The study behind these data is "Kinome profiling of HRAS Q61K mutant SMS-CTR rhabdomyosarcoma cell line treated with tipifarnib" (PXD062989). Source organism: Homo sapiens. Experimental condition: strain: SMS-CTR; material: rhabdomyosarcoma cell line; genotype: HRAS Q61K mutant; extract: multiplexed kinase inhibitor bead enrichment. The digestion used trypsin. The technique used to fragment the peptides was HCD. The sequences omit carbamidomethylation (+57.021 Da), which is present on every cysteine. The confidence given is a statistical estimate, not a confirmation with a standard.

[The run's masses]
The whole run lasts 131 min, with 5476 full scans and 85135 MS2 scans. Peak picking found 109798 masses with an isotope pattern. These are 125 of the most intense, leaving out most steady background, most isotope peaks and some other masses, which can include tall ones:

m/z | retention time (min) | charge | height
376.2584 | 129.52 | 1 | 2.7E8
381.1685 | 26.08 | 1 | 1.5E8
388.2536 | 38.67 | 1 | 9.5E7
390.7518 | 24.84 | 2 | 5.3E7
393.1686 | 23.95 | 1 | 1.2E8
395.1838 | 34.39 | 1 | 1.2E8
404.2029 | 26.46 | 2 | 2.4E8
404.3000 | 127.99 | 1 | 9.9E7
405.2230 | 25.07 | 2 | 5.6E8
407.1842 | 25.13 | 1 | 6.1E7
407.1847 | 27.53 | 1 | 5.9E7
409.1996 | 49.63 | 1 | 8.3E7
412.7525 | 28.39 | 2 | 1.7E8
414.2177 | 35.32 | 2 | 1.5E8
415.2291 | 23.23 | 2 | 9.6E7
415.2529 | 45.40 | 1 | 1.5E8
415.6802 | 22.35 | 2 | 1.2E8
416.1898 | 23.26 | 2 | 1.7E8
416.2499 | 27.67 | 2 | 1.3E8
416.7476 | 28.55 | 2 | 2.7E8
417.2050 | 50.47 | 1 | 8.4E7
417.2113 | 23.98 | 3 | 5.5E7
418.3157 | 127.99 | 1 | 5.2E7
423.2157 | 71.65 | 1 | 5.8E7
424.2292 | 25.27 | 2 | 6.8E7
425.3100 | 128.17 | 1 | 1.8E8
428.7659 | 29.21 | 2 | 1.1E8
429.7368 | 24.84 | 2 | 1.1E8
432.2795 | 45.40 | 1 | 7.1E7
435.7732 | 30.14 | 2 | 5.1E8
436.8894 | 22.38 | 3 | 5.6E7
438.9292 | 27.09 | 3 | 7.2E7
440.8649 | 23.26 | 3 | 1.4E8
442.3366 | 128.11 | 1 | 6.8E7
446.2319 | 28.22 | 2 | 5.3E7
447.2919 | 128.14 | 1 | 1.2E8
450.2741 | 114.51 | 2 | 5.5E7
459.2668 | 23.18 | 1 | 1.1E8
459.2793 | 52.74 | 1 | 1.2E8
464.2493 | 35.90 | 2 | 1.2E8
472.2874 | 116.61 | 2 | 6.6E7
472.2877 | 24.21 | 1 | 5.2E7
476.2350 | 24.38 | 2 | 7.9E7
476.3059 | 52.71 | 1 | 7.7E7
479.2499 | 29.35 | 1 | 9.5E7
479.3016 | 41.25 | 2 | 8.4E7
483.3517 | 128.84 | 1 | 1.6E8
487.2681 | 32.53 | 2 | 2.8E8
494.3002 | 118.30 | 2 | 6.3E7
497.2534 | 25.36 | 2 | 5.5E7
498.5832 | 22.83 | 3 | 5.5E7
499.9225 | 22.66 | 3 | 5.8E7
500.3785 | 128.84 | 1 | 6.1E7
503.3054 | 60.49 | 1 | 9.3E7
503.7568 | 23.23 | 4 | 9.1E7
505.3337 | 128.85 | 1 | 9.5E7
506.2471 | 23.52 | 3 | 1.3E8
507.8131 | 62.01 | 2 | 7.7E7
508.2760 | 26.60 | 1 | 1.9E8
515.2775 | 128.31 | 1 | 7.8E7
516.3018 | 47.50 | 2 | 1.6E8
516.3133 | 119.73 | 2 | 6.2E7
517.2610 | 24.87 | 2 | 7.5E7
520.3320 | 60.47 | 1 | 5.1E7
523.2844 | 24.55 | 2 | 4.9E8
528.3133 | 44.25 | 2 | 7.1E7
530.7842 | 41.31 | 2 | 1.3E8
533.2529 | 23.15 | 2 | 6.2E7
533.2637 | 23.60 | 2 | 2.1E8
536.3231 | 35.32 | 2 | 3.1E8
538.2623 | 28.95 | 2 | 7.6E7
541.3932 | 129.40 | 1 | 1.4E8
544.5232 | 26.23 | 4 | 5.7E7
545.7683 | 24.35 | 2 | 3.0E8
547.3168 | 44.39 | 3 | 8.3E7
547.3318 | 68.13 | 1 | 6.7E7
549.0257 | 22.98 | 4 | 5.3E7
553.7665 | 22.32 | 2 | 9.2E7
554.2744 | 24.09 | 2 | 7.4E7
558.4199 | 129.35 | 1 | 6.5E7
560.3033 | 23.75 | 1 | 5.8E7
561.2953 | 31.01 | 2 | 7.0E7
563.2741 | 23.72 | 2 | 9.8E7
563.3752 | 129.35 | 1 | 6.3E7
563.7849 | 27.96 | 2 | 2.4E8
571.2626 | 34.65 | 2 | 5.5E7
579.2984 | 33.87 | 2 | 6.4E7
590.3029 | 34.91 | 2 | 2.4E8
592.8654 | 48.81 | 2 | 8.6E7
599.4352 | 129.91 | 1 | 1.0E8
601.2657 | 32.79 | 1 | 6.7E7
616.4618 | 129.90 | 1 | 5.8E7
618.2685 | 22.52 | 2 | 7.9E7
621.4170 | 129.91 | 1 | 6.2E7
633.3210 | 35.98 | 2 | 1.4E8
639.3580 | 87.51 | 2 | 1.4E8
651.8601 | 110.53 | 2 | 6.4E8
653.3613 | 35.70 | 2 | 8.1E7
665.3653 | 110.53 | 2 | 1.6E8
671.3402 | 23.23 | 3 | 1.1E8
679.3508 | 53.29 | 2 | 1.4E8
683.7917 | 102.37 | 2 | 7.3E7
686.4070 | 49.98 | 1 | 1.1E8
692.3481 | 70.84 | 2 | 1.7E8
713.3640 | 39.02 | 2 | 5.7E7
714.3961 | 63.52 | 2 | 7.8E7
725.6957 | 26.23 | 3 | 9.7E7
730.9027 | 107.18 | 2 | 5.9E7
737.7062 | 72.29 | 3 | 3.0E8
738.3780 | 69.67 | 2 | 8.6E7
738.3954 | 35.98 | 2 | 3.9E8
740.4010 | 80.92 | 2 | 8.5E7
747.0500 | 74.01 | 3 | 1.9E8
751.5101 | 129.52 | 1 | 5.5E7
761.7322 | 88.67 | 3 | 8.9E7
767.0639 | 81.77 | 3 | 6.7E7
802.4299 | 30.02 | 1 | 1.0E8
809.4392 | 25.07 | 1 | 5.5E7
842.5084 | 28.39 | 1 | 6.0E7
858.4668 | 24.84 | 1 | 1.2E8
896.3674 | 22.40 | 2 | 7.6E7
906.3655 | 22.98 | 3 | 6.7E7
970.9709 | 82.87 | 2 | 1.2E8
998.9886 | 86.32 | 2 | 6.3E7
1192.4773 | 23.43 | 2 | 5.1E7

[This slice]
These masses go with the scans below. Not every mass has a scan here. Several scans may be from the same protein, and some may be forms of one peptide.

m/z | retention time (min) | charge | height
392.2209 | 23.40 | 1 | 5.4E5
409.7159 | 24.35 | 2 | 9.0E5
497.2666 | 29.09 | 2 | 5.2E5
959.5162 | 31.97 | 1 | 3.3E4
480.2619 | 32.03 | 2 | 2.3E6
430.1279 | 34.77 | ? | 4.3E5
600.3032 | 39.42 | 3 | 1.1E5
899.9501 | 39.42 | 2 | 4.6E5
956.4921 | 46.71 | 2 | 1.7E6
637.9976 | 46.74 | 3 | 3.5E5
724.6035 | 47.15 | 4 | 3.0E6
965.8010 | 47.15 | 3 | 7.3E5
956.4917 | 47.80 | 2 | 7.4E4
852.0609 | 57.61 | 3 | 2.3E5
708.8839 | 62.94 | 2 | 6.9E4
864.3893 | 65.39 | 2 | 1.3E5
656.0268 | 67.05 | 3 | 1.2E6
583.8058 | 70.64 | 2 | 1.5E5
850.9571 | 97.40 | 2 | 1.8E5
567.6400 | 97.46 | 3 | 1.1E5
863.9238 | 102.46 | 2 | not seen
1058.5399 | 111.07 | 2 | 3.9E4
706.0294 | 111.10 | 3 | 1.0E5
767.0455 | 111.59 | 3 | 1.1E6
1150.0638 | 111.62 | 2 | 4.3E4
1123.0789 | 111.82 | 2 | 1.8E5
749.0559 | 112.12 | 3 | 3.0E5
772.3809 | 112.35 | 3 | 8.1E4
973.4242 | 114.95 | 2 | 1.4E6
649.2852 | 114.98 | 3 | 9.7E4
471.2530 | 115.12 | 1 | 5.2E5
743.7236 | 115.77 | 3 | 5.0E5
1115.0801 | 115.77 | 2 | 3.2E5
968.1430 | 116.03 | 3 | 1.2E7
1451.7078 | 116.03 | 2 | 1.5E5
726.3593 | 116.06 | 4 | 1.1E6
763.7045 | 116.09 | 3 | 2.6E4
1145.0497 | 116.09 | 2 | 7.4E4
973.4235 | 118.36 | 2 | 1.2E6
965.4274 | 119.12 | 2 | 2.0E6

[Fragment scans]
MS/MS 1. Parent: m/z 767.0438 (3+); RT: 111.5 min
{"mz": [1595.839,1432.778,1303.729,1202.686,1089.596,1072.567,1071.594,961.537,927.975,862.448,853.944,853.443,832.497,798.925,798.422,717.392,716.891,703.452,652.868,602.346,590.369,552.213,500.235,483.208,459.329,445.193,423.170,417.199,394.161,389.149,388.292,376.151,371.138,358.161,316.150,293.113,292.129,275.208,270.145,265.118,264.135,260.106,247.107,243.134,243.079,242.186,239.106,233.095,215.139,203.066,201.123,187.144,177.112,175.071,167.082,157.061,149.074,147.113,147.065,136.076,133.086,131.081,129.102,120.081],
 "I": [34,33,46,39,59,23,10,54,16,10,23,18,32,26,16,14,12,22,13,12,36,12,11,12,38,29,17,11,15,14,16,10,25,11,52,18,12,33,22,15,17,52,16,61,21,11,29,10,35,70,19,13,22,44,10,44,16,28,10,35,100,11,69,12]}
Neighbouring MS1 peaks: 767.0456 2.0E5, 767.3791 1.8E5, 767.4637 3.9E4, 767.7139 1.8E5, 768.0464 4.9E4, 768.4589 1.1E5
Likeliest peptide: SDLEMQYETLQEELMALKK
Reliability: high
Source protein: Keratin, type I cytoskeletal 9 (KRT9, P35527) (or a close relative), a common contaminant
Fragment assignments: 203.066: b2 | 129.102: y1-H2O | 243.134: internal-LE | 1089.596: y9 | 961.537: y8 | 260.106: internal-MQ | 316.150: b3 | 1303.729: y11 | 175.071: a2 | 1202.686: y10 | 459.329: y4 | 590.369: y5 | 136.076: immonium Y | 215.139: internal-TL | 1595.839: y13 | 1432.778: y12 | 275.208: y2 | 832.497: y7 | 445.193: b4 | 147.113: y1 | 798.925: y13(2+) iso1 | 371.138: internal-EMQ-H2O | 853.944: y14-NH3(2+) | 1072.567: y9-NH3 | 703.452: y6 | 293.113: internal-YE | 853.443: y14-H2O(2+) | 264.135: internal-QY-CO | 423.170: internal-MQY | 798.422: y13(2+) | 388.292: y3 | 927.975: y15(2+) | 394.161: internal-YET | 265.118: internal-YE-CO | 389.149: internal-EMQ | 717.392: y12(2+) iso1 | 187.144: internal-TL-CO | 716.891: y12(2+) | 552.213: internal-EMQY | 292.129: internal-QY | 358.161: internal-DLE | 417.199: a4 | 242.186: internal-LK | 500.235: internal-LQEE | 862.448: y14(2+) | 376.151: internal-YET-H2O | 1071.594: y9-H2O

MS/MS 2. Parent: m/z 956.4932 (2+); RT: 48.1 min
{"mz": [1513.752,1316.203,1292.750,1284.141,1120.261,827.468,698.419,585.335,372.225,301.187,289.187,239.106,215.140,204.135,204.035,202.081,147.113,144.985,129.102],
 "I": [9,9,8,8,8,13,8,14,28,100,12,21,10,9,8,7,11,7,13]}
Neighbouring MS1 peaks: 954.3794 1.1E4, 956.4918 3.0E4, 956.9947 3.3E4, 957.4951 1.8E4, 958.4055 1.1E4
Likeliest peptide: LTGQNSGDVNVEINVAPGK
Reliability: fairly high
Source protein: Keratin, type I cytoskeletal 9 (KRT9, P35527) (or a close relative), a common contaminant
Fragment assignments: 301.187: y3 | 372.225: y4 | 585.335: y6 | 129.102: y1-H2O | 827.468: y8 | 147.113: y1 | 215.140: b2 | 204.135: y2 | 698.419: y7 | 202.081: internal-NS

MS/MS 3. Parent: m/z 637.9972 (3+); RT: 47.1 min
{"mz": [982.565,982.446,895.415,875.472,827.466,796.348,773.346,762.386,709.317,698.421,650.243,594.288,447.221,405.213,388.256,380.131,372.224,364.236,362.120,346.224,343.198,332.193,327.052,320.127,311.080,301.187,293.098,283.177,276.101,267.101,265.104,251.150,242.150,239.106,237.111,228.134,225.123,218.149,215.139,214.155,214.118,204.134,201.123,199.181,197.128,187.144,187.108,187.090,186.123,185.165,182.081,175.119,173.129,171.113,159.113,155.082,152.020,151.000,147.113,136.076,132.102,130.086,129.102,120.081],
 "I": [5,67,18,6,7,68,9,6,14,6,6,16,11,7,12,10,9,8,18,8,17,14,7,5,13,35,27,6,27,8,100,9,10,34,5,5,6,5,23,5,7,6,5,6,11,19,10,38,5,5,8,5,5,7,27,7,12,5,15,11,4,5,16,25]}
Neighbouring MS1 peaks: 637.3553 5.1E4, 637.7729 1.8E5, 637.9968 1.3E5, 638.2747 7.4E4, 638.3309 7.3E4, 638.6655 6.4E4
Same neutral mass as scan 2, in a different charge state. The peaks in common include scan 2's b2, y1, y2, y3, y4, y7 and y8.
Likeliest peptide: LTGQNSGDVNVEINVAPGK
Reliability: fairly high
Source protein: Keratin, type I cytoskeletal 9 (KRT9, P35527) (or a close relative), a common contaminant
Fragment assignments: 301.187: y3 | 215.139: b2 | 187.144: a2 | 129.102: y1-H2O | 147.113: y1 | 197.128: b2-H2O | 187.108: y2-NH3 | 773.346: b8 | 372.224: y4 | 827.466: y8 | 204.134: y2 | 283.177: y3-H2O | 698.421: y7 | 130.086: y1-NH3 | 186.123: y2-H2O

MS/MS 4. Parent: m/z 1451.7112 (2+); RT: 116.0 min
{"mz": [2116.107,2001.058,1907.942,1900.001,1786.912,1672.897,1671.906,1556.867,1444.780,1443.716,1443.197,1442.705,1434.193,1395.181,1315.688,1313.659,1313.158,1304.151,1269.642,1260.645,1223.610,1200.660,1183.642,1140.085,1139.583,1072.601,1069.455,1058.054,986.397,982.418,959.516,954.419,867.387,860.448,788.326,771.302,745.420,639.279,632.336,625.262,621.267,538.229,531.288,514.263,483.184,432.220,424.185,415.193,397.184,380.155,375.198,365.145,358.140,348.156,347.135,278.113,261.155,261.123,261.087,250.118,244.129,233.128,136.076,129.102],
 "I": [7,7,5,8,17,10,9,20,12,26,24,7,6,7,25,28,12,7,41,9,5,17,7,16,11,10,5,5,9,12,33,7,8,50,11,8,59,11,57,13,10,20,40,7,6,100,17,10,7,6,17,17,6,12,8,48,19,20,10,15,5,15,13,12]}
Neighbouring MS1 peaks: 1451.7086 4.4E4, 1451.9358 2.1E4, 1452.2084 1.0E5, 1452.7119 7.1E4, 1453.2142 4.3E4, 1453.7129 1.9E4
Likeliest peptide: NYSPYYNTIDDLKDQIVDLTVGNNK
Reliability: high
Source protein: Keratin, type I cytoskeletal 9 (KRT9, P35527) (or a close relative), a common contaminant
Fragment assignments: 432.220: y4 | 745.420: y7 | 632.336: y6 | 860.448: y8 | 278.113: b2 | 1269.642: y22(2+) | 531.288: y5 | 959.516: y9 | 1313.659: y23(2+) iso1 | 1315.688: y12 | 1443.197: parent-NH3(2+) | 261.123: internal-PY | 538.229: internal-PYYN | 1556.867: y14 | 261.155: y2 | 424.185: internal-PYY | 1200.660: y11 | 1786.912: y16 | 365.145: b3 | 375.198: y3 | 1140.085: y20(2+) iso1 | 233.128: internal-PY-CO | 250.118: a2 | 136.076: immonium Y | 625.262: b5 | 1313.158: y23(2+) | 129.102: y1-H2O | 348.156: internal-YSP | 788.326: b6 | 1139.583: y20(2+) | 639.279: internal-PYYNT | 261.087: b2-NH3 | 1672.897: y15 iso1 | 1072.601: y10 | 415.193: y4-NH3 | 986.397: b8-NH3 | 1260.645: y22-H2O(2+) | 1671.906: y15 | 347.135: b3-H2O | 771.302: b6-NH3 | 1900.001: y17 | 1442.705: parent-H2O(2+) | 514.263: y5-NH3 | 2001.058: y18 | 1183.642: y11-NH3 | 1304.151: y23-H2O(2+) | 244.129: y2-NH3 | 1058.054: y19(2+)

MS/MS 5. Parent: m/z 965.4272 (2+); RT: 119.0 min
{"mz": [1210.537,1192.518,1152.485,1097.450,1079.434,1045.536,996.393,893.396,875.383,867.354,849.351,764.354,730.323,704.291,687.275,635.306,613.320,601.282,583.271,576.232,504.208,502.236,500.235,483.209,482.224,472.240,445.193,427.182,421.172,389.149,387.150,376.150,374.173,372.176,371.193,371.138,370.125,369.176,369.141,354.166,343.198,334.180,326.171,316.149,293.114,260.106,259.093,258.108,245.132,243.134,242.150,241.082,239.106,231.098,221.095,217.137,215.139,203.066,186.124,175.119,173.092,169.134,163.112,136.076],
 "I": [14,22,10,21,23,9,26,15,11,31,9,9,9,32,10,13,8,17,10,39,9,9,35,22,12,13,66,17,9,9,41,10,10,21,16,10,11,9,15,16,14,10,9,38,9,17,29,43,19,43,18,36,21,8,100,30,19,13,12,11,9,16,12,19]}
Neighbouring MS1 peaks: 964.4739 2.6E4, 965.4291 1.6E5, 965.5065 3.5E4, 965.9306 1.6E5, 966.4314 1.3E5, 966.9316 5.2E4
Compared with scan 1, this peptide measures about 369.27 Da lighter. Recurring here: scan 1's b2, b3 and b4. Shifted by that mass: scan 1's y5 to 221.095 (y2 here), y6 to 334.180 (y3 here).
Likeliest peptide: SDLEMQYETLQEELMA
Reliability: high
Source protein: Keratin, type I cytoskeletal 9 (KRT9, P35527) (or a close relative), a common contaminant
Fragment assignments: 221.095: y2 | 445.193: b4 | 387.150: internal-QEE | 576.232: b5 | 316.149: b3 | 500.235: internal-LQEE | 704.291: b6 | 867.354: b7 | 996.393: b8 | 1079.434: b9-H2O | 1192.518: b10-H2O | 1097.450: b9 | 372.176: internal-EEL | 136.076: immonium Y | 427.182: b4-H2O | 371.193: internal-LQE | 354.166: internal-EEL-H2O | 369.141: internal-QEE-H2O | 1210.537: b10 | 343.198: internal-TLQ | 203.066: b2 | 472.240: internal-ETLQ | 334.180: y3 | 374.173: internal-LEM | 371.138: internal-EMQ-H2O | 389.149: internal-EMQ | 502.236: internal-LEMQ | 849.351: b7-H2O | 421.172: internal-QYE

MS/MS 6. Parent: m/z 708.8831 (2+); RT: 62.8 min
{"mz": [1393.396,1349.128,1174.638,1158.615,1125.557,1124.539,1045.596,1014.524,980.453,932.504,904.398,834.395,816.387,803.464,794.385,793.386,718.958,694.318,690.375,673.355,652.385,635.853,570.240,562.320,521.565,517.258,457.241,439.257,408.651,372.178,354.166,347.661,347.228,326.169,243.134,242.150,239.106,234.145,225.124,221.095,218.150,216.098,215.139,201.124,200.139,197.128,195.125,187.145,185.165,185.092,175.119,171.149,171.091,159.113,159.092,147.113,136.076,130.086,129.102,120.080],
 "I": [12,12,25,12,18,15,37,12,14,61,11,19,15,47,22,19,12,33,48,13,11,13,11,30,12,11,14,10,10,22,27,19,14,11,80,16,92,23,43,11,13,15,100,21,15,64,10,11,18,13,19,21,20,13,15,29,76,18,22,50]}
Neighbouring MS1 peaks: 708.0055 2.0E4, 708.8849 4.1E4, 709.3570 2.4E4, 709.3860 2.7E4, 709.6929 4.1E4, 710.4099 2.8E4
Likeliest peptide: ELEIELQSQLSK
Reliability: high
Source protein: Keratin, type I cytoskeletal 9 (KRT9, P35527) (or a close relative), a common contaminant
Fragment assignments: 215.139: a2 | 243.134: b2 | 932.504: y8 | 690.375: y6 | 803.464: y7 | 225.124: b2-H2O | 1045.596: y9 | 562.320: y5 | 147.113: y1 | 354.166: b3-H2O | 1174.638: y10 | 234.145: y2 | 129.102: y1-H2O | 372.178: b3 | 201.124: internal-LS | 130.086: y1-NH3 | 242.150: internal-LQ | 216.098: internal-QS | 457.241: internal-LQSQ | 347.228: y3 | 673.355: y6-NH3 | 635.853: y11-NH3(2+)

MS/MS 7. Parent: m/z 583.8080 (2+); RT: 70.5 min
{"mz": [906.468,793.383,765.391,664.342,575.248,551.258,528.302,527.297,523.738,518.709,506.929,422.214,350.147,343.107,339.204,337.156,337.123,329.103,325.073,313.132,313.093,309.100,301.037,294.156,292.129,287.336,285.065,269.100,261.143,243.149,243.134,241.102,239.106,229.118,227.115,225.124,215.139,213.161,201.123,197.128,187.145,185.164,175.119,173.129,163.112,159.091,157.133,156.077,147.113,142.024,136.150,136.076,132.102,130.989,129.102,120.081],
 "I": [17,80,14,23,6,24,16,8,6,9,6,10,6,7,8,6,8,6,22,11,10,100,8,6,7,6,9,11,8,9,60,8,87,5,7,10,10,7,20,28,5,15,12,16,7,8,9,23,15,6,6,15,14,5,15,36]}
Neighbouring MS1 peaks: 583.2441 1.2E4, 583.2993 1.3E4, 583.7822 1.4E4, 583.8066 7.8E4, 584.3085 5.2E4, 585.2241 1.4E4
Likeliest peptide: HGVQELEIEL
Reliability: high
Source protein: Keratin, type I cytoskeletal 9 (KRT9, P35527) (or a close relative), a common contaminant
Fragment assignments: 793.383: b7 | 243.134: y2-H2O | 551.258: b5 | 664.342: b6 | 906.468: b8 | 132.102: y1 | 765.391: a7 | 422.214: b4 | 261.143: y2 | 294.156: b3

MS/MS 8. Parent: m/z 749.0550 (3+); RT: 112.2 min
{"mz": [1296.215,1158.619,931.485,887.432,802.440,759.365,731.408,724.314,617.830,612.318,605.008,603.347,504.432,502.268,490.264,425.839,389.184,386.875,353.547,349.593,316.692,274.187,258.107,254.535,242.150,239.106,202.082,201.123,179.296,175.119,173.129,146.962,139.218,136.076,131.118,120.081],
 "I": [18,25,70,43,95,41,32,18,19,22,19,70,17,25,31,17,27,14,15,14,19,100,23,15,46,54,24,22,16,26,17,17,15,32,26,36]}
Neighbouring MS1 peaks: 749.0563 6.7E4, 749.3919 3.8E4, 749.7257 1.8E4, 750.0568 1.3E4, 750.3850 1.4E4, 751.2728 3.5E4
Likeliest peptide: LQM[+15.9949]IQEQISNLEAQITDVR
Reliability: high
Source protein: Keratin, type I cytoskeletal 9 (KRT9, P35527) (or a close relative), a common contaminant
Fragment assignments: 274.187: y2 | 802.440: y7 | 931.485: y8 | 603.347: y5 | 242.150: b2 | 887.432: b7 | 759.365: b6 | 731.408: y6 | 490.264: y4 | 389.184: b3 | 175.119: y1 | 1158.619: y10 | 502.268: b4 | 202.082: internal-SN | 258.107: internal-QE | 201.123: internal-IS | 612.318: b5-H2O | 173.129: internal-IS-CO

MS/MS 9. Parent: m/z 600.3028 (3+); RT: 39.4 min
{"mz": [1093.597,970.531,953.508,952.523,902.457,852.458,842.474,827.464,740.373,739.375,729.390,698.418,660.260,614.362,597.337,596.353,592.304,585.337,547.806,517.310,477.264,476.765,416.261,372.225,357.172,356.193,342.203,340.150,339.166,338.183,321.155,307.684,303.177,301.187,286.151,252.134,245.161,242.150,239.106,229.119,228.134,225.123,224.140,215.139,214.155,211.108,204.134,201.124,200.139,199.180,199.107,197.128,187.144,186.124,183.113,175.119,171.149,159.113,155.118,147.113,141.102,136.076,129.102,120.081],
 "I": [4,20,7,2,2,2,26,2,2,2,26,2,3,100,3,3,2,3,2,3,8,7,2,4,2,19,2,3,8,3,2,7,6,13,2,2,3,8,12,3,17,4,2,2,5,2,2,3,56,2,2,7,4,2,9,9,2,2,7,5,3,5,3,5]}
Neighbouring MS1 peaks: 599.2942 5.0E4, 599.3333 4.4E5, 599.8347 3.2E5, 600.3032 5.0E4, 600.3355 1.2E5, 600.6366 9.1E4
Compared with scan 3, the neutral mass is about 113.08 Da lighter. The peaks in common include that scan's y1, y2, y3, y4, y7 and y8. Shifted by that mass: that scan's b8 to 660.260 (b7 here).
Likeliest peptide: TGQNSGDVNVEINVAPGK
Reliability: fairly high
Source protein: Keratin, type I cytoskeletal 9 (KRT9, P35527) (or a close relative), a common contaminant
Fragment assignments: 301.187: y3 | 147.113: y1 | 372.225: y4 | 660.260: b7 | 129.102: y1-H2O | 585.337: y6 | 827.464: y8 | 204.134: y2 | 698.418: y7 | 186.124: y2-H2O

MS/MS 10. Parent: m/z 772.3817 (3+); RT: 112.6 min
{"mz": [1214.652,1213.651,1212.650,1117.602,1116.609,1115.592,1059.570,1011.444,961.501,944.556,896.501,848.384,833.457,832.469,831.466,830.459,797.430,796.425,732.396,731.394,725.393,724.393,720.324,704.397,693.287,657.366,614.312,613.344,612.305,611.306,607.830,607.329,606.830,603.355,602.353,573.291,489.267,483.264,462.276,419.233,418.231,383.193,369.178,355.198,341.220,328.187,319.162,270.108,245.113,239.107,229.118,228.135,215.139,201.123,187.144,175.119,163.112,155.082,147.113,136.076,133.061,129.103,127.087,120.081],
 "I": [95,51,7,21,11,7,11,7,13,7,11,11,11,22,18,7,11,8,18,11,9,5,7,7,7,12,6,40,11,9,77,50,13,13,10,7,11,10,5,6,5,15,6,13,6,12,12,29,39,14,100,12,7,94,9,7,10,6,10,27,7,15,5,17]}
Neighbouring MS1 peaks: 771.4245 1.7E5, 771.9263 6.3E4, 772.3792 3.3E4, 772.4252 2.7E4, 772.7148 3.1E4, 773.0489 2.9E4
Likeliest peptide: KSDLEM[+15.9949]QYETLQEELMALK
Reliability: fairly high
Source protein: Keratin, type I cytoskeletal 9 (KRT9, P35527) (or a close relative), a common contaminant
Fragment assignments: 136.076: immonium Y | 129.103: y1-H2O | 961.501: y8 | 833.457: y7 | 848.384: b7 | 147.113: y1 | 720.324: b6 | 1011.444: b8 | 573.291: b5 | 704.397: y6 | 462.276: y4

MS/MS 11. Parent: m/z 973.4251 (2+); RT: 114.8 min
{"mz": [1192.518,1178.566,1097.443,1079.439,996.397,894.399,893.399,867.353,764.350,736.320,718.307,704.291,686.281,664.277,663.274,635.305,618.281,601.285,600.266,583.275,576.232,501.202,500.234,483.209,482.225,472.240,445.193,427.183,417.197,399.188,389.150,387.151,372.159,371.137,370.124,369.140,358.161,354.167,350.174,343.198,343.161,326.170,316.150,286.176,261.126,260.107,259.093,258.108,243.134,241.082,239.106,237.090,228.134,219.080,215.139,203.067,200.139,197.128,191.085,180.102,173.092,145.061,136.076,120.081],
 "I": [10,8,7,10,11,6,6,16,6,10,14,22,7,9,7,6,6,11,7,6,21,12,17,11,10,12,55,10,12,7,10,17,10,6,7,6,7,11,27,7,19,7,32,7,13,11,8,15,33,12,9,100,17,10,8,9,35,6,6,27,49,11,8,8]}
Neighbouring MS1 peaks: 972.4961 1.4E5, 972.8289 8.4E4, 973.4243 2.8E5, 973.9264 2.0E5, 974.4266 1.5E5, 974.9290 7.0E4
Compared with scan 5, the neutral mass is about 16.00 Da heavier. Shared peaks include scan 5's b2, b3, b4, b5, b6, b7, b8 and b9. Shifted by that mass: scan 5's y2 to 237.090, y3 to 350.174.
Likeliest peptide: SDLEMQYETLQEELM[+15.9949]A
Reliability: high
Source protein: Keratin, type I cytoskeletal 9 (KRT9, P35527) (or a close relative), a common contaminant
Fragment assignments: 237.090: y2 | 445.193: b4 | 173.092: y2-CH4SO | 243.134: internal-LE | 316.150: b3 | 350.174: y3 | 704.291: b6 | 576.232: b5 | 387.151: internal-QEE | 500.234: internal-LQEE | 867.353: b7 | 258.108: internal-QE | 718.307: y6-H2O | 261.126: internal-LM[+15.9949] | 417.197: a4 | 241.082: internal-EE-H2O | 472.240: internal-ETLQ | 260.107: internal-MQ | 996.397: b8 | 427.183: b4-H2O | 389.150: internal-EMQ | 736.320: y6 | 1079.439: b9-H2O | 1192.518: b10-H2O | 219.080: y2-H2O | 203.067: b2 | 136.076: immonium Y | 215.139: internal-TL | 259.093: internal-EE | 358.161: internal-DLE | 286.176: y3-CH4SO | 686.281: b6-H2O | 1097.443: b9 | 343.198: internal-TLQ | 369.140: internal-QEE-H2O | 371.137: internal-EMQ-H2O | 197.128: internal-TL-H2O

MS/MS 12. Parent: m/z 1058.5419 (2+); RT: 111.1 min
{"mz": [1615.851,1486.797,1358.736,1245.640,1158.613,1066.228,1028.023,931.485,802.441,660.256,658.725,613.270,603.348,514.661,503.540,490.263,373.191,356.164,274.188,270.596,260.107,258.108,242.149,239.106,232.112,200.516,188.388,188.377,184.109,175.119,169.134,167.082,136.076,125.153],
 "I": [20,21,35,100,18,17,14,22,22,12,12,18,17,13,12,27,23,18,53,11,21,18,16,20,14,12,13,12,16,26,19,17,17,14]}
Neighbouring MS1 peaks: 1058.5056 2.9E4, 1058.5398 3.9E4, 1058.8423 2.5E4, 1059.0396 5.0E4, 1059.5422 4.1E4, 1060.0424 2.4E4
Compared with scan 8, the neutral mass is about 129.07 Da lighter. Recurring here: scan 8's y1, y2, y4, y5, y7, y8 and y10. Shifted by that mass: that scan's b3 to 260.107 (b2 here), b4 to 373.191 (b3 here).
Likeliest peptide: QMIQEQISNLEAQITDVR
Reliability: high
Source protein: Keratin, type I cytoskeletal 9 (KRT9, P35527) (or a close relative), a common contaminant
Fragment assignments: 1245.640: y11 | 274.188: y2 | 1358.736: y12 | 490.263: y4 | 175.119: y1 | 373.191: b3 | 931.485: y8 | 802.441: y7 | 1486.797: y13 | 260.107: b2 | 1615.851: y14 | 1158.613: y10 | 258.108: internal-QE | 356.164: b3-NH3 | 613.270: b5-NH3 | 603.348: y5 | 242.149: internal-IQ | 232.112: a2

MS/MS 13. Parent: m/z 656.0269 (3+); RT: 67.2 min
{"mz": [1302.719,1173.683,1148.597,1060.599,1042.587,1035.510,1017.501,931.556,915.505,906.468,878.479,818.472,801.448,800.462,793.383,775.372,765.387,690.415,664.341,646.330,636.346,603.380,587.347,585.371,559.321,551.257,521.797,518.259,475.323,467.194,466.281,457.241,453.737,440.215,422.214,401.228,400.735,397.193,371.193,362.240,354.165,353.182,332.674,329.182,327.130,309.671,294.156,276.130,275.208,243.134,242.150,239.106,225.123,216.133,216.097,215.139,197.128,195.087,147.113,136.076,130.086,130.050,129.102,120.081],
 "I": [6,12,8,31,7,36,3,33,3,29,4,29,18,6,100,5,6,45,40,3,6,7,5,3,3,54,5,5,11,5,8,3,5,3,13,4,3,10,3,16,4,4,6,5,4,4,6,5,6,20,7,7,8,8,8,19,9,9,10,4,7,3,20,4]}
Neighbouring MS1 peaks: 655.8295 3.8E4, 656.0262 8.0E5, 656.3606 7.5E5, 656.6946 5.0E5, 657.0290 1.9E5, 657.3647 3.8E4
Relative to scan 7, this peptide measures about 799.46 Da heavier. The peaks in common include scan 7's b3, b4, b5, b6, b7 and b8. Shifted by that mass: scan 7's y1 to 931.556 (y8 here), y2 to 1060.599 (y9 here).
Likeliest peptide: HGVQELEIELQSQLSKK
Reliability: high
Source protein: Keratin, type I cytoskeletal 9 (KRT9, P35527) (or a close relative), a common contaminant
Fragment assignments: 793.383: b7 | 551.257: b5 | 690.415: y6 | 664.341: b6 | 1035.510: b9 | 931.556: y8 | 1060.599: y9 | 818.472: y7 | 906.468: b8 | 243.134: internal-EL | 129.102: y1-H2O | 215.139: internal-EL-CO | 801.448: y7-NH3 | 362.240: y3 | 422.214: b4 | 1173.683: y10 | 475.323: y4 | 147.113: y1 | 397.193: b7(2+) | 195.087: b2 | 216.097: internal-QS | 466.281: y8(2+) | 1148.597: b10 | 225.123: internal-EL-H2O | 216.133: internal-SK | 1042.587: y9-H2O | 242.150: internal-LQ | 603.380: y5 | 130.086: y1-NH3 | 800.462: y7-H2O | 1302.719: y11 | 765.387: a7 | 332.674: b6(2+) | 294.156: b3 | 636.346: a6 | 275.208: y2 | 453.737: b8(2+) | 329.182: internal-LQS | 276.130: b5(2+) | 775.372: b7-H2O | 518.259: b9(2+) | 521.797: y9-H2O(2+) | 587.347: y10(2+) | 401.228: y7-NH3(2+) | 353.182: internal-QEL-H2O | 457.241: internal-LQSQ | 400.735: y7-H2O(2+) | 1017.501: b9-H2O | 371.193: internal-QEL | 646.330: b6-H2O | 585.371: y5-H2O

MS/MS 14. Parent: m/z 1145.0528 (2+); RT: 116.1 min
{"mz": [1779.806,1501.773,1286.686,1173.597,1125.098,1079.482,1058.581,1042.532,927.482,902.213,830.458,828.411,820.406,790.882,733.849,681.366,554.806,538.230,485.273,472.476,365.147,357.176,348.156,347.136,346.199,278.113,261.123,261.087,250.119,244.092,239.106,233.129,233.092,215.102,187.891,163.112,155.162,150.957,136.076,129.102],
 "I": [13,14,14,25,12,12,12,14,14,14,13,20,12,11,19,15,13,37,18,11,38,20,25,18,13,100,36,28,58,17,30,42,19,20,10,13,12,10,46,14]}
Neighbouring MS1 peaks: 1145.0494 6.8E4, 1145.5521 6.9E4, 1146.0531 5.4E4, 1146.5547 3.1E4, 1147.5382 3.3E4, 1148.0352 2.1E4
Compared with scan 4, the neutral mass is about 613.32 Da lighter. Recurring here: scan 4's b2 and b3. Shifted by that mass: scan 4's y9 to 346.199 (y3 here), y15 to 1058.581 (y9 here), y16 to 1173.597 (y10 here), y17 to 1286.686 (y11 here).
Likeliest peptide: NYSPYYNTIDDLKDQIVDL
Reliability: high
Source protein: Keratin, type I cytoskeletal 9 (KRT9, P35527) (or a close relative), a common contaminant
Fragment assignments: 278.113: b2 | 250.119: a2 | 136.076: immonium Y | 233.129: internal-PY-CO | 365.147: b3 | 538.230: internal-PYYN | 261.123: internal-PY | 261.087: b2-NH3 | 348.156: internal-YSP | 1173.597: y10 | 215.102: internal-VD | 357.176: internal-DQI | 485.273: internal-LKDQ | 347.136: b3-H2O | 244.092: internal-DQ | 1501.773: y13 | 1286.686: y11 | 830.458: y7 | 346.199: y3 | 1058.581: y9 | 1079.482: b18(2+)

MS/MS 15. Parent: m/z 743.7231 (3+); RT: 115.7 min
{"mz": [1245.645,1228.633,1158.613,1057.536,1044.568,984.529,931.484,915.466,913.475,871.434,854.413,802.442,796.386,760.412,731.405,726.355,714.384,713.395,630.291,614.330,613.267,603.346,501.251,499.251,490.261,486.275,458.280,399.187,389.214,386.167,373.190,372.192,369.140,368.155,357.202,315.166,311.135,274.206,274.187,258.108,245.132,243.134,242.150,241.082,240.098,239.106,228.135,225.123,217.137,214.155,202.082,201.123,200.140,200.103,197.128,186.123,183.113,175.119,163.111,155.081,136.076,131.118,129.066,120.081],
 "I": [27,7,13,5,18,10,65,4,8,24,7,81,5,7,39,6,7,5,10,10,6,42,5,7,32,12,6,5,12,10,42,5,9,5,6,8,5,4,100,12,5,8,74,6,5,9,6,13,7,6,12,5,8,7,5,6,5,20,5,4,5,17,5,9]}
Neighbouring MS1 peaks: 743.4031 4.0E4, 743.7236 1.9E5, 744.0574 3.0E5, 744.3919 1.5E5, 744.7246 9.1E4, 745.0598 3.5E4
Against scan 8, this peptide measures about 16.00 Da lighter. Shared peaks include scan 8's y1, y2, y4, y5, y6, y7, y8 and y10. Moved by the same mass: scan 8's b3 to 373.190, b4 to 486.275, b7 to 871.434.
Likeliest peptide: LQMIQEQISNLEAQITDVR
Reliability: high
Source protein: Keratin, type I cytoskeletal 9 (KRT9, P35527) (or a close relative), a common contaminant
Fragment assignments: 274.187: y2 | 802.442: y7 | 242.150: b2 | 931.484: y8 | 603.346: y5 | 373.190: b3 | 731.405: y6 | 490.261: y4 | 1245.645: y11 | 871.434: b7 | 175.119: y1 | 1044.568: y9 | 1158.613: y10 | 225.123: b2-NH3 | 258.108: internal-QE | 389.214: y3 | 486.275: b4 | 202.082: internal-SN | 386.167: internal-QEQ | 614.330: b5 | 315.166: internal-ISN | 243.134: internal-LE | 913.475: y8-H2O | 200.140: internal-NL-CO | 200.103: internal-AQ | 499.251: internal-IQEQ | 217.137: internal-MI-CO | 854.413: b7-NH3 | 714.384: y6-NH3 | 228.135: internal-NL | 458.280: a4 | 214.155: a2 | 726.355: b6-NH3 | 357.202: y6-H2O(2+) | 372.192: y3-NH3 | 245.132: internal-MI | 240.098: internal-QE-H2O | 368.155: internal-QEQ-H2O | 201.123: internal-IS | 183.113: internal-IS-H2O | 713.395: y6-H2O | 501.251: internal-QMIQ

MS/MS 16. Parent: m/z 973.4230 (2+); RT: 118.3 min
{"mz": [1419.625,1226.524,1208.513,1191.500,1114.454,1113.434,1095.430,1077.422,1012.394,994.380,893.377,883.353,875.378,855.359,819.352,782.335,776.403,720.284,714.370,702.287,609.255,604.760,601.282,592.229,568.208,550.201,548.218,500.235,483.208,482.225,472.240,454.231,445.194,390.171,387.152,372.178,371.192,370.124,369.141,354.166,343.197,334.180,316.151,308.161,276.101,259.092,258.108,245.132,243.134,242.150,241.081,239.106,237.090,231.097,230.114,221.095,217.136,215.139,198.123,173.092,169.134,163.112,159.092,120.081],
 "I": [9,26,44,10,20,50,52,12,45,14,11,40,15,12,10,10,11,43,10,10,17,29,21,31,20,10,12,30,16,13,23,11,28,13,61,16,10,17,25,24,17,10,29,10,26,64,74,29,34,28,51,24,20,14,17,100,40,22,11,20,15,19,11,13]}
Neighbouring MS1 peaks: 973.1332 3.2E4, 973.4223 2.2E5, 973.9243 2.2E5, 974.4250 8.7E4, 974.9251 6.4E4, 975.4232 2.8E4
Compared with scan 5, this peptide measures about 15.99 Da heavier. Shared peaks include scan 5's b3, b4, y2 and y3. Shifted by that mass: scan 5's b5 to 592.229, b6 to 720.284, b7 to 883.353, b8 to 1012.394, b9 to 1113.434.
Likeliest peptide: SDLEM[+15.9949]QYETLQEELMA
Reliability: high
Source protein: Keratin, type I cytoskeletal 9 (KRT9, P35527) (or a close relative), a common contaminant
Fragment assignments: 221.095: y2 | 387.152: internal-QEE | 1095.430: b9-H2O | 1113.434: b9 | 1012.394: b8 | 1208.513: b10-H2O | 720.284: b6 | 883.353: b7 | 592.229: b5 | 500.235: internal-LQEE | 316.151: b3 | 445.194: b4 | 1226.524: b10 | 369.141: internal-QEE-H2O | 354.166: internal-EEL-H2O | 472.240: internal-ETLQ | 568.208: internal-EM[+15.9949]QY | 343.197: internal-TLQ | 372.178: internal-EEL | 994.380: b8-H2O | 390.171: internal-LEM[+15.9949] | 855.359: a7 | 819.352: b7-CH4SO | 371.192: internal-LQE | 334.180: y3 | 1419.625: b12-CH4SO

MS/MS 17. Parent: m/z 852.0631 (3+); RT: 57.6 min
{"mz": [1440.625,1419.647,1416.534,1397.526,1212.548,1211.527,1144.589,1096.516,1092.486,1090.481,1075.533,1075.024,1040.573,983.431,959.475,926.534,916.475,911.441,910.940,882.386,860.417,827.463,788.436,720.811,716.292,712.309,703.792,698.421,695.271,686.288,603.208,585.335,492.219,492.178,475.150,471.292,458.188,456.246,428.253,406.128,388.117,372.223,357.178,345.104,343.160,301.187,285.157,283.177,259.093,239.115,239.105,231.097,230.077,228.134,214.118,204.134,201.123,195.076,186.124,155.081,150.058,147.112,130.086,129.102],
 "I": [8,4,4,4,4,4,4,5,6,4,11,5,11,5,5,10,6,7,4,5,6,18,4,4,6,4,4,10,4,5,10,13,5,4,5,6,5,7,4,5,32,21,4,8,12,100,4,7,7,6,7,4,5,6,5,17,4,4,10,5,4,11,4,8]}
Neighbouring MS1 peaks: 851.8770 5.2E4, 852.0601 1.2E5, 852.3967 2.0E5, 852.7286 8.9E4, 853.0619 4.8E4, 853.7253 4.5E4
Compared with scan 2, this peptide measures about 642.20 Da heavier. Recurring here: scan 2's y1, y2, y3, y4, y6, y7 and y8.
Likeliest peptide: EEM[+15.9949]SQLTGQNSGDVNVEINVAPGK with a sodium ion in place of a proton (+21.982 Da) (unlocalised)
Reliability: fairly high
Source protein: Keratin, type I cytoskeletal 9 (KRT9, P35527) (or a close relative), a common contaminant
Fragment assignments: 301.187: y3 | 388.117: b3-H2O | 372.223: y4 | 827.463: y8 | 204.134: y2 | 585.335: y6 | 343.160: internal-NVE | 1075.533: y21(2+) iso1 | 147.112: y1 | 1040.573: y10 | 698.421: y7 | 603.208: b5-H2O | 926.534: y9 | 186.124: y2-H2O | 129.102: y1-H2O | 259.093: b2 | 456.246: internal-NVEI | 283.177: y3-H2O | 911.441: y18(2+) iso1 | 228.134: internal-IN | 716.292: b6-H2O | 860.417: y17(2+) | 471.292: y5 | 155.081: internal-PG | 1075.024: y21(2+) | 214.118: internal-VN | 475.150: b4-H2O | 406.128: b3 | 1397.526: b13-H2O | 130.086: y1-NH3 | 285.157: internal-NVA | 357.178: internal-EIN | 231.097: a2 | 492.178: internal-EM[+15.9949]SQ | 910.940: y18(2+)

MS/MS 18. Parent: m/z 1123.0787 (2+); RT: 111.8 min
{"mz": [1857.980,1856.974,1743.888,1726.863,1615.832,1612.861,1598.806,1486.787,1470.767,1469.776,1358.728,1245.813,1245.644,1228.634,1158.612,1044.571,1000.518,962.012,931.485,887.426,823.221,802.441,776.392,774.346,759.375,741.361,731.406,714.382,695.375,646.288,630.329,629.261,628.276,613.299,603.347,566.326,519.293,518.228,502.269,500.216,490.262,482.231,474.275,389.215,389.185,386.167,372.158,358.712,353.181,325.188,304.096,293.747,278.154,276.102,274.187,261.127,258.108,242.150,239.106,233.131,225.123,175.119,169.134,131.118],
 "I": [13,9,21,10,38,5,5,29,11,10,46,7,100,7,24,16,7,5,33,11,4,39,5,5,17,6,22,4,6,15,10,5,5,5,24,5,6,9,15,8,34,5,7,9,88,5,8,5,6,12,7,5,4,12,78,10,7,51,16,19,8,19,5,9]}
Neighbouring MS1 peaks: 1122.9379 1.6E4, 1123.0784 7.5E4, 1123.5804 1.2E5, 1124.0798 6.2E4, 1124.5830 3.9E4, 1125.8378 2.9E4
Same neutral mass as scan 8, in a different charge state and at about the same time. Recurring here: scan 8's y1, y2, y4, y5, y6, y7, y8 and y10.
Likeliest peptide: LQM[+15.9949]IQEQISNLEAQITDVR
Reliability: high
Source protein: Keratin, type I cytoskeletal 9 (KRT9, P35527) (or a close relative), a common contaminant
Fragment assignments: 1245.644: y11 | 389.185: b3 | 274.187: y2 | 242.150: b2 | 1358.728: y12 | 802.441: y7 | 1615.832: y14 | 490.262: y4 | 931.485: y8 | 1486.787: y13 | 603.347: y5 | 1158.612: y10 | 731.406: y6 | 1743.888: y15 | 175.119: y1 | 233.131: internal-M[+15.9949]I-CO | 759.375: b6 | 1044.571: y9 | 502.269: b4 | 276.102: internal-QM[+15.9949] | 325.188: b3-CH4SO | 887.426: b7 | 630.329: b5 | 1726.863: y15-NH3 | 261.127: internal-M[+15.9949]I | 518.228: internal-M[+15.9949]IQE | 389.215: y3 | 225.123: b2-NH3 | 372.158: b3-NH3 | 1000.518: b8 | 474.275: a4 | 258.108: internal-QE | 741.361: b6-H2O | 695.375: b6-CH4SO | 1598.806: y14-NH3 | 386.167: internal-QEQ | 566.326: b5-CH4SO | 613.299: b5-NH3 | 714.382: y6-NH3

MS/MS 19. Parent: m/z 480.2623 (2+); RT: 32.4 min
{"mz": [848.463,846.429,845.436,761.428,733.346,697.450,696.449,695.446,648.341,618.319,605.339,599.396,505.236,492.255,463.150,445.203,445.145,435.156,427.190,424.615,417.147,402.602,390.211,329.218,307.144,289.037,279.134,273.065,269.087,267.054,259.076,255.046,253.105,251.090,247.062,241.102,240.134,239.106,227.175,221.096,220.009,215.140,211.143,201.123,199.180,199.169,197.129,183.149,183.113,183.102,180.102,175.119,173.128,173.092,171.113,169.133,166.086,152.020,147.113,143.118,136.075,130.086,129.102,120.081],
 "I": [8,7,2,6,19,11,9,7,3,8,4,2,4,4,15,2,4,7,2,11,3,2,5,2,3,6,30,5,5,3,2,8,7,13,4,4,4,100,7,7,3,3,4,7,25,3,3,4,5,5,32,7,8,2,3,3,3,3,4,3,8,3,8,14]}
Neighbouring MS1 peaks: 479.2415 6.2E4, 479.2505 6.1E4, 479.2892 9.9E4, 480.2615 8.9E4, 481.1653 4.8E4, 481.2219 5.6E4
Likeliest peptide: LLDIDNTR
Reliability: fairly high
Source protein: Keratin, type I cytoskeletal 9 (KRT9, P35527) (or a close relative), a common contaminant
Fragment assignments: 199.180: a2 | 733.346: y6 | 618.319: y5 | 175.119: y1 | 227.175: b2 | 846.429: y7 | 390.211: y3 | 505.236: y4

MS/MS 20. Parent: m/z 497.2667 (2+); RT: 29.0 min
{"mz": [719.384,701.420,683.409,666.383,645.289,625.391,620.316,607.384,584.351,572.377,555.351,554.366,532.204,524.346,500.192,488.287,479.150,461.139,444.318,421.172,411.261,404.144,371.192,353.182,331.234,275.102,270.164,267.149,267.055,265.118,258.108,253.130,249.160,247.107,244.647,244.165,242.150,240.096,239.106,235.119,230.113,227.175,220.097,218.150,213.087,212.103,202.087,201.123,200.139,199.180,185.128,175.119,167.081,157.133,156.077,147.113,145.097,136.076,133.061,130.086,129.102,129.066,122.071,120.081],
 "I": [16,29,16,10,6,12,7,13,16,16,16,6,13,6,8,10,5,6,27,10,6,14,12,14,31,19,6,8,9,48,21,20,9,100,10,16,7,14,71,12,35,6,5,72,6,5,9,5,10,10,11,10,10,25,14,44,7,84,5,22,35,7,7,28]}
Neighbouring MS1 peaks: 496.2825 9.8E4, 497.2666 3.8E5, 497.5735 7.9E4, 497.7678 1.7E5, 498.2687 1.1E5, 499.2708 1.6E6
Likeliest peptide: EYEQLIAK
Reliability: high
Source protein: Keratin, type I cytoskeletal 9 (KRT9, P35527) (or a close relative), a common contaminant
Fragment assignments: 136.076: immonium Y | 218.150: y2 | 265.118: a2 | 147.113: y1 | 129.102: y1-H2O | 331.234: y3 | 701.420: y6 | 444.318: y4 | 130.086: y1-NH3 | 275.102: b2-H2O | 572.377: y5 | 555.351: y5-NH3 | 683.409: y6-H2O | 353.182: internal-EQL-H2O | 404.144: b3-H2O | 532.204: b4-H2O | 371.192: internal-EQL | 200.139: y2-H2O | 421.172: internal-YEQ | 645.289: b5-H2O | 201.123: y2-NH3

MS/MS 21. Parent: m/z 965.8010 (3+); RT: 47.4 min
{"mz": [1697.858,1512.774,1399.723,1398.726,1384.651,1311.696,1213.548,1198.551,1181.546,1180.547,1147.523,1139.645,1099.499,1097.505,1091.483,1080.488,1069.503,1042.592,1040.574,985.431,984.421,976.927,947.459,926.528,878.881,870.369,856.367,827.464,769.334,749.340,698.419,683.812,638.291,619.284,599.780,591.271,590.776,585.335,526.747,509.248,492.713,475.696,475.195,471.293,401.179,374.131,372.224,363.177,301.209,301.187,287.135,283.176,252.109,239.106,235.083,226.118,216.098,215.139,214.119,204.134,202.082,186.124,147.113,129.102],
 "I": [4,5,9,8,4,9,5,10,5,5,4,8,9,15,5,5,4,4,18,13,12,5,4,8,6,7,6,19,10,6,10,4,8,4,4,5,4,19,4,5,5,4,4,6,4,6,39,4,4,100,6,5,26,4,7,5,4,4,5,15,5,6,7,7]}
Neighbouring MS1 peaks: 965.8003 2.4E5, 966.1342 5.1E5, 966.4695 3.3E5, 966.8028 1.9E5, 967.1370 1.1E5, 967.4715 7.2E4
Relative to scan 2, this peptide measures about 983.41 Da heavier. Recurring here: that scan's y1, y2, y3, y4, y6, y7 and y8. Shifted by that mass: that scan's b2 to 1198.551 (b10 here).
Likeliest peptide: NHKEEMSQLTGQNSGDVNVEINVAPGK
Reliability: high
Source protein: Keratin, type I cytoskeletal 9 (KRT9, P35527) (or a close relative), a common contaminant
Fragment assignments: 301.187: y3 | 372.224: y4 | 252.109: b2 | 585.335: y6 | 827.464: y8 | 1040.574: y10 | 204.134: y2 | 1097.505: b9 | 985.431: b18(2+) | 984.421: b8 | 698.419: y7 | 769.334: b6 | 1198.551: b10 | 1099.499: b20(2+) | 1311.696: y13 | 1399.723: y14 iso1 | 926.528: y9 | 1398.726: y14 | 638.291: b5 | 1139.645: y11 | 129.102: y1-H2O | 235.083: b2-NH3 | 147.113: y1 | 870.369: b16-NH3(2+) | 878.881: b16(2+) | 749.340: b13(2+) | 186.124: y2-H2O | 374.131: internal-NSGD | 471.293: y5 | 856.367: b7 | 287.135: internal-TGQ | 591.271: b10-NH3(2+) | 509.248: b4 | 1080.488: b9-NH3 | 1512.774: y15 | 492.713: b8(2+) | 202.082: internal-NS | 1181.546: b10-H2O iso1 | 1180.547: b10-H2O | 976.927: b18-NH3(2+) | 226.118: internal-APG | 214.119: internal-VN | 283.176: y3-H2O | 215.139: internal-LT | 619.284: b11-H2O(2+) | 599.780: b10(2+) | 1069.503: a9 | 216.098: internal-SQ | 1697.858: y17 | 683.812: b12-NH3(2+) | 401.179: internal-TGQN | 1147.523: b21-NH3(2+) | 590.776: b10-H2O(2+) | 363.177: b3-NH3

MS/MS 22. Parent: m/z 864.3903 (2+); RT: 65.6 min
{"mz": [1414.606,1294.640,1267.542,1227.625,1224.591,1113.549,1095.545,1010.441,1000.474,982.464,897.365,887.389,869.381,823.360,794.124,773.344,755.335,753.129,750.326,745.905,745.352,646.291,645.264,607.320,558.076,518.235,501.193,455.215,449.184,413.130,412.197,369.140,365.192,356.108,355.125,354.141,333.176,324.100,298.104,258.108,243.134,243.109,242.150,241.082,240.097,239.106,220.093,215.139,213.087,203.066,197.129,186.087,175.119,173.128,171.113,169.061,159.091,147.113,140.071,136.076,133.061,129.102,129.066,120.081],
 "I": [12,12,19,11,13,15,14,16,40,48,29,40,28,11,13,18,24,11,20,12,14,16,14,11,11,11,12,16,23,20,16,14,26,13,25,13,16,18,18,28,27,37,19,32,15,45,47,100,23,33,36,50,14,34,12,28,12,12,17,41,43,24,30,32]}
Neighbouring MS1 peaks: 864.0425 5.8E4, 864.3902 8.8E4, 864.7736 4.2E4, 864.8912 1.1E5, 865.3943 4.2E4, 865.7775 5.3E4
Likeliest peptide: YCGQLQM[+15.9949]IQEQISN
Reliability: high
Source protein: Keratin, type I cytoskeletal 9 (KRT9, P35527) (or a close relative), a common contaminant
Fragment assignments: 220.093: y2 | 133.061: y1 | 136.076: immonium Y | 203.066: y2-NH3 | 897.365: b7 | 750.326: b6 | 1267.542: b10 | 324.100: b2 | 333.176: y3 | 1010.441: b8

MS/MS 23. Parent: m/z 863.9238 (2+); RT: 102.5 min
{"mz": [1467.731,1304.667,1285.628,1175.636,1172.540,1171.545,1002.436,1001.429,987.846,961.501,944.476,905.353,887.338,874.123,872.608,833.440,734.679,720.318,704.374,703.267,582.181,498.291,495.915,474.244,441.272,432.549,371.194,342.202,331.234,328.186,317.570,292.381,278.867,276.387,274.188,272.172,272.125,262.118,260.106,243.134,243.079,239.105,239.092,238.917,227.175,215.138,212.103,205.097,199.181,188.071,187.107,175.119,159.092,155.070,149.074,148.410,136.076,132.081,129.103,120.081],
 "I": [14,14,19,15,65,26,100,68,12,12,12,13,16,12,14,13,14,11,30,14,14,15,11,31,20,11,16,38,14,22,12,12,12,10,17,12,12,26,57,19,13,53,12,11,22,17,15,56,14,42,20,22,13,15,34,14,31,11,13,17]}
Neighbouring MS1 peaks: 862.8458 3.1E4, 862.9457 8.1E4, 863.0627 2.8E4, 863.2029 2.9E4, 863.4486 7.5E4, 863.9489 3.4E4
Likeliest peptide: MQYETLQEELMALK
Reliability: fairly high
Source protein: Keratin, type I cytoskeletal 9 (KRT9, P35527) (or a close relative), a common contaminant
Fragment assignments: 260.106: b2 | 136.076: immonium Y | 1175.636: y10 | 1304.667: y11 | 331.234: y3 | 1467.731: y12 | 243.079: b2-NH3 | 833.440: y7 | 129.103: y1-H2O | 944.476: y8-NH3 | 961.501: y8

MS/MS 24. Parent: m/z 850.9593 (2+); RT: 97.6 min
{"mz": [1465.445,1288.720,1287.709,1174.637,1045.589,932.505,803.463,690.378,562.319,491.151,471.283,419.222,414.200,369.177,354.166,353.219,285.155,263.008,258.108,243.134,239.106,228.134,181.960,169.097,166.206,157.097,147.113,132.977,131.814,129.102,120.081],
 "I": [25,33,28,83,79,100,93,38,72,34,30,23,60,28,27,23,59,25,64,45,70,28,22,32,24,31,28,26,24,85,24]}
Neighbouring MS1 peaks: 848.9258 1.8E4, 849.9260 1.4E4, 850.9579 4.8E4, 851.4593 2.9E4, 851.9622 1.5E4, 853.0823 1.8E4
Relative to scan 6, this peptide measures about 284.15 Da heavier. Shared peaks include that scan's y1, y5, y6, y7, y8, y9 and y10.
Likeliest peptide: GVQELEIELQSQLSK
Reliability: high
Source protein: Keratin, type I cytoskeletal 9 (KRT9, P35527) (or a close relative), a common contaminant
Fragment assignments: 932.505: y8 | 803.463: y7 | 129.102: a2 | 1174.637: y10 | 1045.589: y9 | 562.319: y5 | 258.108: internal-QE | 414.200: b4 | 285.155: b3 | 243.134: internal-EL | 690.378: y6 | 1288.720: y11 iso1 | 157.097: b2 | 228.134: internal-VQ | 147.113: y1 | 1287.709: y11

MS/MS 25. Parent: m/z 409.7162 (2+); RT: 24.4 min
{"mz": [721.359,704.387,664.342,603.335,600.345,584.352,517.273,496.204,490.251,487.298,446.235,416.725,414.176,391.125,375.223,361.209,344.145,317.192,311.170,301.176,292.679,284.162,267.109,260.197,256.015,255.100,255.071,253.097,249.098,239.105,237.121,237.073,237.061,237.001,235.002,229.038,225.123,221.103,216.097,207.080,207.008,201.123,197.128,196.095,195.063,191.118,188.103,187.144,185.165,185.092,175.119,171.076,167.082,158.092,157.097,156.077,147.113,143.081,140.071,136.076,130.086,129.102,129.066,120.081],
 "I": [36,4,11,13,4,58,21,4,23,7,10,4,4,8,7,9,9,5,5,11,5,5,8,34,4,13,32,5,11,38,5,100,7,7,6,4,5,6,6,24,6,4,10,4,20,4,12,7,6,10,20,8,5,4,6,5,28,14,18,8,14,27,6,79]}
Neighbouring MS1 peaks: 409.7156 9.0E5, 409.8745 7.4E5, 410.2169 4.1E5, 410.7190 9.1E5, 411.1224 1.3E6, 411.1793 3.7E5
Likeliest peptide: NTIDDLK
Reliability: high
Source protein: Keratin, type I cytoskeletal 9 (KRT9, P35527) (or a close relative), a common contaminant
Fragment assignments: 260.197: y2 | 147.113: y1 | 129.102: y1-H2O | 490.251: y4 | 130.086: y1-NH3 | 603.335: y5 | 188.103: a2 | 375.223: y3 | 216.097: b2 | 311.170: b3-H2O | 704.387: y6

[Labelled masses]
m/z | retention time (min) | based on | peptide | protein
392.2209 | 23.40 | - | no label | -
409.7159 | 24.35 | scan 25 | NTIDDLK | KRT9 (or a close relative), a contaminant
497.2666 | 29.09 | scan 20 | EYEQLIAK | KRT9 (or a close relative), a contaminant
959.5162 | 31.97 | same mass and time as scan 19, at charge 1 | LLDIDNTR | KRT9 (or a close relative), a contaminant
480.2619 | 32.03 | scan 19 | LLDIDNTR | KRT9 (or a close relative), a contaminant
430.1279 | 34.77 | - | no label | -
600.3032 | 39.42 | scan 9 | TGQNSGDVNVEINVAPGK | KRT9 (or a close relative), a contaminant
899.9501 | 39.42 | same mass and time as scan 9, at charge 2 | TGQNSGDVNVEINVAPGK | KRT9 (or a close relative), a contaminant
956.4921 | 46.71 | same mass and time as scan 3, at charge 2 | LTGQNSGDVNVEINVAPGK | KRT9 (or a close relative), a contaminant
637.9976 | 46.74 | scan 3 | LTGQNSGDVNVEINVAPGK | KRT9 (or a close relative), a contaminant
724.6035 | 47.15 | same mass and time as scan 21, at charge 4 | NHKEEMSQLTGQNSGDVNVEINVAPGK | KRT9 (or a close relative), a contaminant
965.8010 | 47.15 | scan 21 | NHKEEMSQLTGQNSGDVNVEINVAPGK | KRT9 (or a close relative), a contaminant
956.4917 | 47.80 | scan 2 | LTGQNSGDVNVEINVAPGK | KRT9 (or a close relative), a contaminant
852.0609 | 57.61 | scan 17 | EEM[+15.9949]SQLTGQNSGDVNVEINVAPGK with a sodium ion in place of a proton (+21.982 Da); the site is not settled | KRT9 (or a close relative), a contaminant
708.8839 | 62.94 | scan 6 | ELEIELQSQLSK | KRT9 (or a close relative), a contaminant
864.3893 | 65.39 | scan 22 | YCGQLQM[+15.9949]IQEQISN | KRT9 (or a close relative), a contaminant
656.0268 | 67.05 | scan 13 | HGVQELEIELQSQLSKK | KRT9 (or a close relative), a contaminant
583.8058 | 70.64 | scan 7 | HGVQELEIEL | KRT9 (or a close relative), a contaminant
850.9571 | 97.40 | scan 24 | GVQELEIELQSQLSK | KRT9 (or a close relative), a contaminant
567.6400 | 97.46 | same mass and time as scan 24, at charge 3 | GVQELEIELQSQLSK | KRT9 (or a close relative), a contaminant
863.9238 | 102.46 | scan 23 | MQYETLQEELMALK | KRT9 (or a close relative), a contaminant
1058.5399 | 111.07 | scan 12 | QMIQEQISNLEAQITDVR | KRT9 (or a close relative), a contaminant
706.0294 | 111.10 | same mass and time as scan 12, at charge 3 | QMIQEQISNLEAQITDVR | KRT9 (or a close relative), a contaminant
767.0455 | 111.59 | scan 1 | SDLEMQYETLQEELMALKK | KRT9 (or a close relative), a contaminant
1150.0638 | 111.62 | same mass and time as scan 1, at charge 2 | SDLEMQYETLQEELMALKK | KRT9 (or a close relative), a contaminant
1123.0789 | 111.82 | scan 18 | LQM[+15.9949]IQEQISNLEAQITDVR | KRT9 (or a close relative), a contaminant
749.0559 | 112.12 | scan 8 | LQM[+15.9949]IQEQISNLEAQITDVR | KRT9 (or a close relative), a contaminant
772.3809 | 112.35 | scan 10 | KSDLEM[+15.9949]QYETLQEELMALK | KRT9 (or a close relative), a contaminant
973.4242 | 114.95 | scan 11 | SDLEMQYETLQEELM[+15.9949]A | KRT9 (or a close relative), a contaminant
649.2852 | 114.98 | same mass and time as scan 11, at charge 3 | SDLEMQYETLQEELM[+15.9949]A | KRT9 (or a close relative), a contaminant
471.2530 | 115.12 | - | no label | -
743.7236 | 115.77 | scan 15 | LQMIQEQISNLEAQITDVR | KRT9 (or a close relative), a contaminant
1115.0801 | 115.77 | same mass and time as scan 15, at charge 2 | LQMIQEQISNLEAQITDVR | KRT9 (or a close relative), a contaminant
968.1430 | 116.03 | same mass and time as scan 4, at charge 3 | NYSPYYNTIDDLKDQIVDLTVGNNK | KRT9 (or a close relative), a contaminant
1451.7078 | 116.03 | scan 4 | NYSPYYNTIDDLKDQIVDLTVGNNK | KRT9 (or a close relative), a contaminant
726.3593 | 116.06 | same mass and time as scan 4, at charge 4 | NYSPYYNTIDDLKDQIVDLTVGNNK | KRT9 (or a close relative), a contaminant
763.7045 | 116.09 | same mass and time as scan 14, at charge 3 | NYSPYYNTIDDLKDQIVDL | KRT9 (or a close relative), a contaminant
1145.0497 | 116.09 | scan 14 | NYSPYYNTIDDLKDQIVDL | KRT9 (or a close relative), a contaminant
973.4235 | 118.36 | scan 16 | SDLEM[+15.9949]QYETLQEELMA | KRT9 (or a close relative), a contaminant
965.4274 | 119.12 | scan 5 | SDLEMQYETLQEELMA | KRT9 (or a close relative), a contaminant

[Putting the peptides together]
- Scans 1, 2, 3, 4, 5, 6, 7, 8, 9, 10, 11, 12, 13, 14, 15, 16, 17, 18, 19, 20, 21, 22, 23, 24 and 25: 20 peptides of Keratin, type I cytoskeletal 9 (KRT9, P35527), a common contaminant. These scans cover residues 200-224, 226-233, 271-317, 329-336, 375-391 and 405-427 of its 623 residues.